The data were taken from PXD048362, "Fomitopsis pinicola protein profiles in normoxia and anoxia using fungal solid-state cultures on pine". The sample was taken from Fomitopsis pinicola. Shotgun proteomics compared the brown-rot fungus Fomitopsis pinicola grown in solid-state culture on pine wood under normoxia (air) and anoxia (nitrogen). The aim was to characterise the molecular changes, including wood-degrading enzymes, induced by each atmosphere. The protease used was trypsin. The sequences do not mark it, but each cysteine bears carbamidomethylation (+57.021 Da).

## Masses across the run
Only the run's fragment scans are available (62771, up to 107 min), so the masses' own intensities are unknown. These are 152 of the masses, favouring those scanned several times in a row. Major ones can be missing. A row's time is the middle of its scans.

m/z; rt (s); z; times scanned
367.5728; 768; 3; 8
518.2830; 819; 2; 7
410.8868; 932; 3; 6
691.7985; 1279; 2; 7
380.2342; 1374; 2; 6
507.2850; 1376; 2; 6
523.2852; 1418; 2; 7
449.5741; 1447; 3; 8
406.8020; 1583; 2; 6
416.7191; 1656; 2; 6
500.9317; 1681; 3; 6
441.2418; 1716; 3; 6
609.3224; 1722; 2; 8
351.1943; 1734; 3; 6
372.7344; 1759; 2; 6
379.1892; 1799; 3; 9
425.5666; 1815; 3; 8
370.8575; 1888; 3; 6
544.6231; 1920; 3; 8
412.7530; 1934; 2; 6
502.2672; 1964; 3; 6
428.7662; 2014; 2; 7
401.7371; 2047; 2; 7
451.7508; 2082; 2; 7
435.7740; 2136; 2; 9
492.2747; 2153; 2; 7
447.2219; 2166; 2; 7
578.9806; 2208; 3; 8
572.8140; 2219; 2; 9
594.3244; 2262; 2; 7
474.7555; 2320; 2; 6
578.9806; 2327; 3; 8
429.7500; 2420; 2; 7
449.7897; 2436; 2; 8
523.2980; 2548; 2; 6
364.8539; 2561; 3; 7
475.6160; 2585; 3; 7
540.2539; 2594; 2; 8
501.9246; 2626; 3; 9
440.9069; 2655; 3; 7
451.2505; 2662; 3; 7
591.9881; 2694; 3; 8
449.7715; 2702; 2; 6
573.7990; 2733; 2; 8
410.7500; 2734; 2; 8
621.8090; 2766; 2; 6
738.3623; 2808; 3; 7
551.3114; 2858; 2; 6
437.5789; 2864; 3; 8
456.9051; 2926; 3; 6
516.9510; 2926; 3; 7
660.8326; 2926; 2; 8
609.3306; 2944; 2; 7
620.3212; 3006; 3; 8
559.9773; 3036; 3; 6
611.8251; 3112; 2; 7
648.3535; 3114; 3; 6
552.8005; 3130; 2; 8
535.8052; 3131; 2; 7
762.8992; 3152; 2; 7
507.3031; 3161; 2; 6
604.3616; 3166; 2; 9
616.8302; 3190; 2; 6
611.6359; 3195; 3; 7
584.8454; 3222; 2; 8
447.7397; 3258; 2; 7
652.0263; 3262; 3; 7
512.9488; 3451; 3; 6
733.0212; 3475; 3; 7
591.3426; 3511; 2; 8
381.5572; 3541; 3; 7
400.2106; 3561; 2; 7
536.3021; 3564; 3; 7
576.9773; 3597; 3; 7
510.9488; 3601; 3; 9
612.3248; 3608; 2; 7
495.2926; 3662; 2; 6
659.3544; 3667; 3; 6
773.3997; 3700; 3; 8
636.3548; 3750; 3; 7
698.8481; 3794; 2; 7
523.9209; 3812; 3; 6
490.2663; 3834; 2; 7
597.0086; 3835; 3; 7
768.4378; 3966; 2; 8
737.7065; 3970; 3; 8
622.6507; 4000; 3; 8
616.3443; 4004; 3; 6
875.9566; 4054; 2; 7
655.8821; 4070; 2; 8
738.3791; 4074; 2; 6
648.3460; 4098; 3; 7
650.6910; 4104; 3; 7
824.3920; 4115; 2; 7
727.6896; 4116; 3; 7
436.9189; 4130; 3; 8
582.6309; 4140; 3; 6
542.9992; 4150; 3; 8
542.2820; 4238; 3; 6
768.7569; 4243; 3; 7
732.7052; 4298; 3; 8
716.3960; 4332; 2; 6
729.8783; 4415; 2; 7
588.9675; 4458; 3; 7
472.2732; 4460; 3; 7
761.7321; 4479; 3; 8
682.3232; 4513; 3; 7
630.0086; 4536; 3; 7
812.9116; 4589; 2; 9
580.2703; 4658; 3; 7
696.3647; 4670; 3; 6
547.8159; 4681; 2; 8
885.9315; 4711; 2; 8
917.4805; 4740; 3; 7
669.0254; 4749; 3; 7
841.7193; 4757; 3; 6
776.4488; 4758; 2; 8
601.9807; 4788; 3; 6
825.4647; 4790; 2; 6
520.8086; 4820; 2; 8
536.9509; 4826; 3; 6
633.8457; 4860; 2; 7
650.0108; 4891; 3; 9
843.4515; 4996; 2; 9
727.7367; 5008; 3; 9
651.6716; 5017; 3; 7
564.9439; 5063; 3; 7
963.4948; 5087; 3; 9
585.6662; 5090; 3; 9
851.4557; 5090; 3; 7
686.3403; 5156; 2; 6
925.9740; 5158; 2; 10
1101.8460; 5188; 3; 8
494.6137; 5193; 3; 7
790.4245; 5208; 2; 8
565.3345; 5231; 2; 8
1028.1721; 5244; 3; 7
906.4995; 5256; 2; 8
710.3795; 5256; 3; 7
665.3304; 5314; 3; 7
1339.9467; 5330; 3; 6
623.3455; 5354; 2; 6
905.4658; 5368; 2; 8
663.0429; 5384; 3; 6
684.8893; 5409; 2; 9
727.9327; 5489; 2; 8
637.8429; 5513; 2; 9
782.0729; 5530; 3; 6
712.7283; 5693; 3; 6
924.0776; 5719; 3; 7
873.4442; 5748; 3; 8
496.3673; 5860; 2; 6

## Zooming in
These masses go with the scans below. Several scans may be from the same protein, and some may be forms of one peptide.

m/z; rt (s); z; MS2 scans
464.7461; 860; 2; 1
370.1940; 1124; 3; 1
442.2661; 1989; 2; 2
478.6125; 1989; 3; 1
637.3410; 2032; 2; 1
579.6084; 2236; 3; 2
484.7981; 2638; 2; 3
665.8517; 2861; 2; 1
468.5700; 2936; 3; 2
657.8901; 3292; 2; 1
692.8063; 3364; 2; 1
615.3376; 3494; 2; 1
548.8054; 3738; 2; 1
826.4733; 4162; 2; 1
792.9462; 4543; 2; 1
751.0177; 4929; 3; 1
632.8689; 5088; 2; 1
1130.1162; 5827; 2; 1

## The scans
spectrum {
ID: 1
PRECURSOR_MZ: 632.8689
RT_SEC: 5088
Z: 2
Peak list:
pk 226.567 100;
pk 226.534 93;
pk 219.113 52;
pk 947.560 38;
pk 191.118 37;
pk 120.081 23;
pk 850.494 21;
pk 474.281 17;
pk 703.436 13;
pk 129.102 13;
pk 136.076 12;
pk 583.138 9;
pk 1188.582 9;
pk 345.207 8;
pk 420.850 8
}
Top hit: AFVPFITQLTK
Chance of being right: 0.90
Lower-ranked matches: nothing close
From: General negative regulator of transcription subunit 1 (FOMPIDRAFT_1059574, S8EB64, Fomitopsis schrenkii)
Peak labels:
703.436: y6
850.494: y7
947.560: y8
474.281: y8++
219.113: b2
129.102: y1-H2O
191.118: a2
120.081: Imm-F

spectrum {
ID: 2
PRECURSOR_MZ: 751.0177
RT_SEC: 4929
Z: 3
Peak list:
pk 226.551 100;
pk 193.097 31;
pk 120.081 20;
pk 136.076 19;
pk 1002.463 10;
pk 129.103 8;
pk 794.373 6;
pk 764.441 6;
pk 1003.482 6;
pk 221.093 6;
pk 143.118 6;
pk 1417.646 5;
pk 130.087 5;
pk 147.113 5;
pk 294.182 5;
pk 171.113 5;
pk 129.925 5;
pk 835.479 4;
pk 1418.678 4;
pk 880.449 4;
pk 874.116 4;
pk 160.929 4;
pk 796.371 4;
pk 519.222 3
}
Top hit: GYDSAGIGIDGDKPGEMFFFK
Chance of being right: 0.90
Lower-ranked matches: nothing close
From: glutamine--fructose-6-phosphate transaminase (isomerizing) (DAEQUDRAFT_763361, A0A165SEB3, Daedalea quercina)
Peak labels:
147.113: y1
294.182: y2
1002.463: y8
1417.646: y12
794.373: y14++
221.093: b2
129.103: y1-H2O
130.087: y1-NH3
193.097: a2
143.118: int GI-CO
171.113: int GI
120.081: Imm-F
136.076: Imm-Y

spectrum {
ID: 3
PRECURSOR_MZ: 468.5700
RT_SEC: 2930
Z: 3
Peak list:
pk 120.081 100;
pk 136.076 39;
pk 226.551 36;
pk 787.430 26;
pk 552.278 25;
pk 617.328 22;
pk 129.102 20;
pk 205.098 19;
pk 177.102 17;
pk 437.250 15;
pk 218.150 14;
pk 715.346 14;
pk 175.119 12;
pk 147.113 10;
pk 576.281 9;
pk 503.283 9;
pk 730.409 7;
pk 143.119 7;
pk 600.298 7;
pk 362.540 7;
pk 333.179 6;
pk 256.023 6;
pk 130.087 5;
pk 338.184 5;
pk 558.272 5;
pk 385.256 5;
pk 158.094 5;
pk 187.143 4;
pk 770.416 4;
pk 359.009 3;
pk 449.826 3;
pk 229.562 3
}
Top hit: GFKDQIYDVYR
Chance of being right: 0.99
Lower-ranked matches: nothing close
From: RNA helicase (FOMPIDRAFT_1022210, S8EJS7, Fomitopsis schrenkii)
Peak labels:
175.119: y1
338.184: y2
437.250: y3
552.278: y4
715.346: y5
600.298: y9++
205.098: b2
576.281: b5
158.094: y1-NH3
558.272: b5-H2O
177.102: a2
120.081: Imm-F
136.076: Imm-Y
Probably mixed in: FGLNGLDAK (2+), giving y1 147.113, y2 218.150, y3 333.179, y5 503.283, y6 617.328, y7 730.409, y8 787.430

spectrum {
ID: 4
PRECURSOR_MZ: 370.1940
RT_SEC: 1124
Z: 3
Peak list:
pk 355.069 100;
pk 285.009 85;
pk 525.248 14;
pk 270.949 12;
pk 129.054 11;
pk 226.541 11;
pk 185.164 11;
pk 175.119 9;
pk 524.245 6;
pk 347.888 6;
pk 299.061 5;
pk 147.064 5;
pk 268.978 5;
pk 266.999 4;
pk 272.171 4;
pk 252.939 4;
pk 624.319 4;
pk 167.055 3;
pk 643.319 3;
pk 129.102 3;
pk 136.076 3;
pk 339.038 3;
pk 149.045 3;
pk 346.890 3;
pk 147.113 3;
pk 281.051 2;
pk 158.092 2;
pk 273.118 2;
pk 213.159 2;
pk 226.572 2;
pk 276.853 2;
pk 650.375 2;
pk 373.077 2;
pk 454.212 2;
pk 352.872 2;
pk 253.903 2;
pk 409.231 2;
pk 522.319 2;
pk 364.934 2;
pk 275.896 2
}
Top hit: NACLQIHPR
Chance of being right: 0.90
Lower-ranked matches: nothing close
From: General negative regulator of transcription subunit 1 (FOMPIDRAFT_1059574, S8EB64, Fomitopsis schrenkii)
Peak labels:
175.119: y1
272.171: y2
409.231: y3
522.319: y4
650.375: y5
158.092: a2

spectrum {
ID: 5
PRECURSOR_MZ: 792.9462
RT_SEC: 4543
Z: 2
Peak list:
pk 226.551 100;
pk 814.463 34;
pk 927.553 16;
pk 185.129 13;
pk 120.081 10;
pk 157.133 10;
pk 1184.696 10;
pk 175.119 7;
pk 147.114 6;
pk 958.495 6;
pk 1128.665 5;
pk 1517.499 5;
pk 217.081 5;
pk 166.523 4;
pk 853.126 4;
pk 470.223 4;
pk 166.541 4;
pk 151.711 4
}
Top hit: LASEGTVLPDVGSLVK
Chance of being right: 0.90
Lower-ranked matches: nothing close
From: General negative regulator of transcription subunit 1 (FOMPIDRAFT_1059574, S8EB64, Fomitopsis schrenkii)
Peak labels:
147.114: y1
814.463: y8
927.553: y9
1184.696: y12
185.129: b2
157.133: a2

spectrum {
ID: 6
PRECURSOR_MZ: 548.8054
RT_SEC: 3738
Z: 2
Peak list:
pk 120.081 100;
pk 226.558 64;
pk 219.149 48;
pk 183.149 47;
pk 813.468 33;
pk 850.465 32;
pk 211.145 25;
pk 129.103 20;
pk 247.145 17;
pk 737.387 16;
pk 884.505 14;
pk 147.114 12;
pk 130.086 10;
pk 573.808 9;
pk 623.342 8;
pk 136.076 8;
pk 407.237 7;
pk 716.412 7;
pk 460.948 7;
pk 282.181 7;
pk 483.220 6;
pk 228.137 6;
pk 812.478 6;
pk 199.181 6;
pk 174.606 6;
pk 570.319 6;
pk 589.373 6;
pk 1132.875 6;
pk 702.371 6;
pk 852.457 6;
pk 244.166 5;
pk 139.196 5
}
Top hit: FVLNETFVK
Chance of being right: 0.99
Lower-ranked matches: nothing close
From: General negative regulator of transcription subunit 1 (FOMPIDRAFT_1059574, S8EB64, Fomitopsis schrenkii)
Peak labels:
147.114: y1
623.342: y5
737.387: y6
850.465: y7
247.145: b2
129.103: y1-H2O
130.086: y1-NH3
219.149: a2
228.137: int LN
120.081: Imm-F

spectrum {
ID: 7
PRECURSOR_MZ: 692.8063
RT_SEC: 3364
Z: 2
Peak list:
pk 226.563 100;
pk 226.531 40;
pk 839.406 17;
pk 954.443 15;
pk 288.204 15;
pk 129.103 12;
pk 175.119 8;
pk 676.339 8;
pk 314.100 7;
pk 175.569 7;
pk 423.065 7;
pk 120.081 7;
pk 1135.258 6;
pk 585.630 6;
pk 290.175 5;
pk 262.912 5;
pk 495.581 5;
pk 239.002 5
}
Top hit: ESDVDYCLDIR
Chance of being right: 0.99
Lower-ranked matches: nothing close
From: General negative regulator of transcription subunit 1 (FOMPIDRAFT_1059574, S8EB64, Fomitopsis schrenkii)
Peak labels:
175.119: y1
288.204: y2
676.339: y5
839.406: y6
954.443: y7
314.100: b3-H2O

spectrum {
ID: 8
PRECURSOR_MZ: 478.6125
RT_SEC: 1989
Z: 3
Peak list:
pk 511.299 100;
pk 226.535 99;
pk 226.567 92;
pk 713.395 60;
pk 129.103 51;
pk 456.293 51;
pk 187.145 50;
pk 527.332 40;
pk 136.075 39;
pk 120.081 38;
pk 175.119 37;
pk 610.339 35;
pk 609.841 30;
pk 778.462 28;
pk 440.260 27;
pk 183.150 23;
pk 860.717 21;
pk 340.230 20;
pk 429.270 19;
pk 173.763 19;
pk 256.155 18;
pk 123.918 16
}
Top hit: RPSVAPIGEAPIAR
Chance of being right: 0.99
Lower-ranked matches: nothing close
From: General negative regulator of transcription subunit 1 (FOMPIDRAFT_1059574, S8EB64, Fomitopsis schrenkii)
Peak labels:
175.119: y1
456.293: y4
527.332: y5
713.395: y7
440.260: b4
511.299: b5
256.155: b5++
778.462: b8

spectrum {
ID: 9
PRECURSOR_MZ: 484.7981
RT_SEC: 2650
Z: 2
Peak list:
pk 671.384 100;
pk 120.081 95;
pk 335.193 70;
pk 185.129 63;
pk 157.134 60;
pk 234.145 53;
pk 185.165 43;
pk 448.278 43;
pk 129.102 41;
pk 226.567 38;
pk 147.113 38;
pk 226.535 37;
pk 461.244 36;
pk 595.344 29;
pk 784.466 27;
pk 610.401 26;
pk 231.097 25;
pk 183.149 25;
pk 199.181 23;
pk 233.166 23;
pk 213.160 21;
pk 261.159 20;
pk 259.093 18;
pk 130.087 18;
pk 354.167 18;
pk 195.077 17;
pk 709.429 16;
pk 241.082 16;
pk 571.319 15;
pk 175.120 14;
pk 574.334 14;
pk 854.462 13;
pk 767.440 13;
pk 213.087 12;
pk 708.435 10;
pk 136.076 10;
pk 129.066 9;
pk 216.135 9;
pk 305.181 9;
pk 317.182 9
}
Top hit: AILPITQGR
Chance of being right: 0.99
Lower-ranked matches: nothing close
From: RNA helicase (FOMPIDRAFT_1022210, S8EJS7, Fomitopsis schrenkii)
Peak labels:
175.120: y1
461.244: y4
574.334: y5
671.384: y6
784.466: y7
185.129: b2
767.440: y7-NH3
157.134: a2
Probably mixed in: EELFITSK (2+), giving y1 147.113, y2 234.145, b2 259.093, y3 335.193, y4 448.278, y5 595.344, y6 708.435

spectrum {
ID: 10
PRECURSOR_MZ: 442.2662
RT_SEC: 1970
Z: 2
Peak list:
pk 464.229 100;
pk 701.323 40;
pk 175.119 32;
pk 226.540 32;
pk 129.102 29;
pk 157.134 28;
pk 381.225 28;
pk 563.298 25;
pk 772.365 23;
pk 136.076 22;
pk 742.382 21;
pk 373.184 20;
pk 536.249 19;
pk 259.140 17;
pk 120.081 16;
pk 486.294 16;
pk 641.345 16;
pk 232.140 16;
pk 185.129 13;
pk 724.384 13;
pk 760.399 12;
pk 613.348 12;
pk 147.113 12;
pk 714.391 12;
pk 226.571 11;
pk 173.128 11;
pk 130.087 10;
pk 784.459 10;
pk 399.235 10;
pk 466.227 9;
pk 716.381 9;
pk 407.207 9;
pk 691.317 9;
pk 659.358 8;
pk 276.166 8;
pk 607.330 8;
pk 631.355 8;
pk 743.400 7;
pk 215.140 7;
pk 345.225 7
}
Top hit: VGLQPLEK
Chance of being right: 0.65
Lower-ranked matches: nothing close
From: General negative regulator of transcription subunit 1 (FOMPIDRAFT_1059574, S8EB64, Fomitopsis schrenkii), if the peptide is right
Peak labels:
147.113: y1
486.294: y4
784.459: y7
130.087: y1-NH3
129.102: a2
Probably mixed in: ELRPYTVGMTR (3+), giving y1 175.119, y2 276.166, b3 399.235, y3 407.207, y4 464.229, y5 563.298, b6 760.399

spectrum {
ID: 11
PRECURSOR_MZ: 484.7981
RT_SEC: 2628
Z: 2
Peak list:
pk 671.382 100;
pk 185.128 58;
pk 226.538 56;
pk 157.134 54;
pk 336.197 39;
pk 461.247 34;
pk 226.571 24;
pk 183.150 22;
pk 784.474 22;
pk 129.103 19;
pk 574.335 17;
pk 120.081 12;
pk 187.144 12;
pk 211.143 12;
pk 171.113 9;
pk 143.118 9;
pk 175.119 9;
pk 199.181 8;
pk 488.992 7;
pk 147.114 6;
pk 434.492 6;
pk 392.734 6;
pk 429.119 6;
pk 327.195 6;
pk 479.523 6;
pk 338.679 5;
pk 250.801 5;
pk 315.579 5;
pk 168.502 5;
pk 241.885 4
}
Same precursor as scan 9 and at about the same time. Recurring here: that scan's b2, y1, y4, y5, y6 and y7.
Top hit: AILPITQGR
Chance of being right: 0.99
Lower-ranked matches: nothing close
From: RNA helicase (FOMPIDRAFT_1022210, S8EJS7, Fomitopsis schrenkii)
Peak labels:
175.119: y1
461.247: y4
574.335: y5
671.382: y6
336.197: y6++
784.474: y7
392.734: y7++
185.128: b2
327.195: y6-H2O++
157.134: a2
183.150: int LP-CO
211.143: int LP

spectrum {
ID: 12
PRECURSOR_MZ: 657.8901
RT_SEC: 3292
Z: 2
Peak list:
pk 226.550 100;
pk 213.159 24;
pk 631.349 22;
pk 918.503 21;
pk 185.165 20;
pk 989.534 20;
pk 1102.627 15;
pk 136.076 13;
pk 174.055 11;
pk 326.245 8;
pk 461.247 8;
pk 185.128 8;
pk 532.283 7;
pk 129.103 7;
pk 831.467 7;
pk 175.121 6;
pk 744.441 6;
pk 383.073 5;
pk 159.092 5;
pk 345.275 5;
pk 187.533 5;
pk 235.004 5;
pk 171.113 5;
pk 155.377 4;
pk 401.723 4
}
Top hit: LVLASSIVAGQTR
Chance of being right: 0.99
Lower-ranked matches: nothing close
From: General negative regulator of transcription subunit 1 (FOMPIDRAFT_1059574, S8EB64, Fomitopsis schrenkii)
Peak labels:
175.121: y1
461.247: y4
532.283: y5
631.349: y6
744.441: y7
831.467: y8
918.503: y9
989.534: y10
1102.627: y11
213.159: b2
326.245: b3
185.165: a2
171.113: int VA
185.128: int LA

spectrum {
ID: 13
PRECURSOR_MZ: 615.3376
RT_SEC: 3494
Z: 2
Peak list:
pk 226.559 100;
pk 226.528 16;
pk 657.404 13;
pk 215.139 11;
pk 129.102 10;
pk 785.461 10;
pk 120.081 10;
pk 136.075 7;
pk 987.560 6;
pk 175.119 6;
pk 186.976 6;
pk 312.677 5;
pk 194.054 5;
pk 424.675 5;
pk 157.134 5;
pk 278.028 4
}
Top hit: ELAMQAANIIR
Chance of being right: 0.90
Lower-ranked matches: nothing close
From: General negative regulator of transcription subunit 1 (FOMPIDRAFT_1059574, S8EB64, Fomitopsis schrenkii)
Peak labels:
175.119: y1
657.404: y6
785.461: y7
987.560: y9
215.139: a2

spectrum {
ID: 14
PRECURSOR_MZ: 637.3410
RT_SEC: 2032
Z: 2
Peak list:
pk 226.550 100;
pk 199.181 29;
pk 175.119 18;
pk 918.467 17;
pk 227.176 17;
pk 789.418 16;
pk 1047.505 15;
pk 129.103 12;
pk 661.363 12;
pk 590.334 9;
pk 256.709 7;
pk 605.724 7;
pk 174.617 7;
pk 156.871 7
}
Top hit: LLEEQASSLQR
Chance of being right: 0.99
Lower-ranked matches: nothing close
From: Autophagy-related protein 11 (FOMPIDRAFT_152203, S8E689, Fomitopsis schrenkii)
Peak labels:
175.119: y1
590.334: y5
661.363: y6
789.418: y7
918.467: y8
1047.505: y9
227.176: b2
199.181: a2

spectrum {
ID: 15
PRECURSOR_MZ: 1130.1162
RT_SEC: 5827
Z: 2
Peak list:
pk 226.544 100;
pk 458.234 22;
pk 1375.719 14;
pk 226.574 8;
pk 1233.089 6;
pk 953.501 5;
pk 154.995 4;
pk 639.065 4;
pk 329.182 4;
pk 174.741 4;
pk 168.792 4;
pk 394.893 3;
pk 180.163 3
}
Top hit: LLTNLLSEPPIDAPVLDPGER
Chance of being right: 0.60
Lower-ranked matches: nothing close
From: General negative regulator of transcription subunit 1 (FOMPIDRAFT_1059574, S8EB64, Fomitopsis schrenkii), if the peptide is right
Peak labels:
458.234: y4
953.501: y9
1375.719: y13
329.182: int LTN

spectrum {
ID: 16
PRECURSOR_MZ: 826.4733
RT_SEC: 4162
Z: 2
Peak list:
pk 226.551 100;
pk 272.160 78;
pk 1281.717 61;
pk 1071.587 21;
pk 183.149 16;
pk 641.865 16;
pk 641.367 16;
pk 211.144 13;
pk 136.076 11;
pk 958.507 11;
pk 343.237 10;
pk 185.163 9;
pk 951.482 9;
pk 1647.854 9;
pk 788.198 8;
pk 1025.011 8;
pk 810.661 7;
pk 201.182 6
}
Top hit: TGLVPILQQDQQLAK
Chance of being right: 0.90
Lower-ranked matches: nothing close
From: General negative regulator of transcription subunit 1 (FOMPIDRAFT_1059574, S8EB64, Fomitopsis schrenkii)
Peak labels:
958.507: y8
1071.587: y9
1281.717: y11
641.367: y11++
272.160: b3
183.149: int PI-CO
211.144: int PI
641.865: y11++ isotope

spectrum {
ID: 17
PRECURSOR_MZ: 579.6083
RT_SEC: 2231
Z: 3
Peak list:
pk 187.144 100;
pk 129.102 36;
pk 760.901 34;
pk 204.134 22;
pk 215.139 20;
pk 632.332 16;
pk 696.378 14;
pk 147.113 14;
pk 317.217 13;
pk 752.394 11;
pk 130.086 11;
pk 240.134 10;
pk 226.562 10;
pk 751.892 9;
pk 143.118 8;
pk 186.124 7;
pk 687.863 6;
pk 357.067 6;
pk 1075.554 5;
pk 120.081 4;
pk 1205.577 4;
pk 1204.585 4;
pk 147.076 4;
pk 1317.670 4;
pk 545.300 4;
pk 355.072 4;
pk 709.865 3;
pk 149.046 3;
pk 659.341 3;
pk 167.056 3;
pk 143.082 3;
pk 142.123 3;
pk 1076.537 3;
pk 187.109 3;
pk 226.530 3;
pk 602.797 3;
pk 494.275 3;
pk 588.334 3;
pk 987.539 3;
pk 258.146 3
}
Top hit: AANFTVSSMHGEMVQK
Chance of being right: 0.60
Lower-ranked matches: nothing close
From: RNA helicase (FOMPIDRAFT_1022210, S8EJS7, Fomitopsis schrenkii), if the peptide is right
Peak labels:
147.113: y1
143.082: b2
129.102: y1-H2O
130.086: y1-NH3
258.146: y2-NH3
120.081: Imm-F

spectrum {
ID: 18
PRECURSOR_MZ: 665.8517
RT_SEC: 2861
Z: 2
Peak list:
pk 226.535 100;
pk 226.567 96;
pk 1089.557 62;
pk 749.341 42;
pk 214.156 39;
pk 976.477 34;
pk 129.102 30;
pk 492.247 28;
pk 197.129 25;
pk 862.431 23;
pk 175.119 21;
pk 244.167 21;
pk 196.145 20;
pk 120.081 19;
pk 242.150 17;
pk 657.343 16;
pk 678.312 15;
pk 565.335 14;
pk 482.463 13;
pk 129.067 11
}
Top hit: QILNLAADSTER
Chance of being right: 0.99
Lower-ranked matches: nothing close
From: General negative regulator of transcription subunit 1 (FOMPIDRAFT_1059574, S8EB64, Fomitopsis schrenkii)
Peak labels:
175.119: y1
492.247: y4
678.312: y6
749.341: y7
862.431: y8
976.477: y9
1089.557: y10
242.150: b2
565.335: b5-NH3
214.156: a2
657.343: parent-NH3++

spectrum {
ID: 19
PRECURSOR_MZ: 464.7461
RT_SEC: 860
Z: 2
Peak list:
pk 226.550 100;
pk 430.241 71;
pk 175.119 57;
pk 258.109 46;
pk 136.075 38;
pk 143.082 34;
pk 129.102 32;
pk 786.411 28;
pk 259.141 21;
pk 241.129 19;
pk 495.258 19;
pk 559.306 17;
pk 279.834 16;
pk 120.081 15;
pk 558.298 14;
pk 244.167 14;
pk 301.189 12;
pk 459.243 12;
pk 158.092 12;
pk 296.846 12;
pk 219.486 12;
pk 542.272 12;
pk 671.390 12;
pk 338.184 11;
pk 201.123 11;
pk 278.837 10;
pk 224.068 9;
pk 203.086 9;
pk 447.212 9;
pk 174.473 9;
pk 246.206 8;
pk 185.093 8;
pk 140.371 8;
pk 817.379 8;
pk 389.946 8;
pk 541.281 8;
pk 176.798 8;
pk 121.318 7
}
Top hit: AADLQPASR
Chance of being right: 0.99
Lower-ranked matches: nothing close
From: General negative regulator of transcription subunit 1 (FOMPIDRAFT_1059574, S8EB64, Fomitopsis schrenkii)
Peak labels:
175.119: y1
430.241: y4
558.298: y5
671.390: y6
786.411: y7
143.082: b2
258.109: b3
158.092: y1-NH3
541.281: y5-NH3

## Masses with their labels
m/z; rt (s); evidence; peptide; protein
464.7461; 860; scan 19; AADLQPASR; General negative regulator of transcription subunit 1 (S8EB64)
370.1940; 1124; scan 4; NACLQIHPR; General negative regulator of transcription subunit 1 (S8EB64)
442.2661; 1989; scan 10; VGLQPLEK (uncertain); General negative regulator of transcription subunit 1 (S8EB64), if the peptide is right
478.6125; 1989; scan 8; RPSVAPIGEAPIAR; General negative regulator of transcription subunit 1 (S8EB64)
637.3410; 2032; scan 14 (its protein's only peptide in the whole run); LLEEQASSLQR; Autophagy-related protein 11 (S8E689) (rests on one peptide)
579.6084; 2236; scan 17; AANFTVSSMHGEMVQK (uncertain); RNA helicase (S8EJS7), if the peptide is right
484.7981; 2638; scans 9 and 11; AILPITQGR; RNA helicase (S8EJS7)
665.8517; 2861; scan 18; QILNLAADSTER; General negative regulator of transcription subunit 1 (S8EB64)
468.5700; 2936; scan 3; GFKDQIYDVYR; RNA helicase (S8EJS7)
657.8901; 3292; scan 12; LVLASSIVAGQTR; General negative regulator of transcription subunit 1 (S8EB64)
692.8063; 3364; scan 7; ESDVDYCLDIR; General negative regulator of transcription subunit 1 (S8EB64)
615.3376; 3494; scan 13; ELAMQAANIIR; General negative regulator of transcription subunit 1 (S8EB64)
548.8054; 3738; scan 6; FVLNETFVK; General negative regulator of transcription subunit 1 (S8EB64)
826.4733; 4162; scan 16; TGLVPILQQDQQLAK; General negative regulator of transcription subunit 1 (S8EB64)
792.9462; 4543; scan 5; LASEGTVLPDVGSLVK; General negative regulator of transcription subunit 1 (S8EB64)
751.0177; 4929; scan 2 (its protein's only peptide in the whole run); GYDSAGIGIDGDKPGEMFFFK; glutamine--fructose-6-phosphate transaminase (isomerizing) (A0A165SEB3) (rests on one peptide)
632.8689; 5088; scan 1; AFVPFITQLTK; General negative regulator of transcription subunit 1 (S8EB64)
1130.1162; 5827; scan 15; LLTNLLSEPPIDAPVLDPGER (uncertain); General negative regulator of transcription subunit 1 (S8EB64), if the peptide is right

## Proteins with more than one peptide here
- Scans 1, 4, 5, 6, 7, 8, 12, 13, 16, 18 and 19: 11 peptides of General negative regulator of transcription subunit 1 (FOMPIDRAFT_1059574, S8EB64, Fomitopsis schrenkii). These scans cover residues 133-145, 147-157, 289-304, 628-647, 933-941, 1440-1451, 1520-1534, 1600-1613, 1648-1658 and 1846-1854 of its 2130 residues. Scans 10 and 15 may belong here too.
- Scans 3, 9 and 11: 2 peptides of RNA helicase (FOMPIDRAFT_1022210, S8EJS7, Fomitopsis schrenkii). These scans cover residues 53-61 and 181-191 of its 396 residues. Scan 17 may belong here too.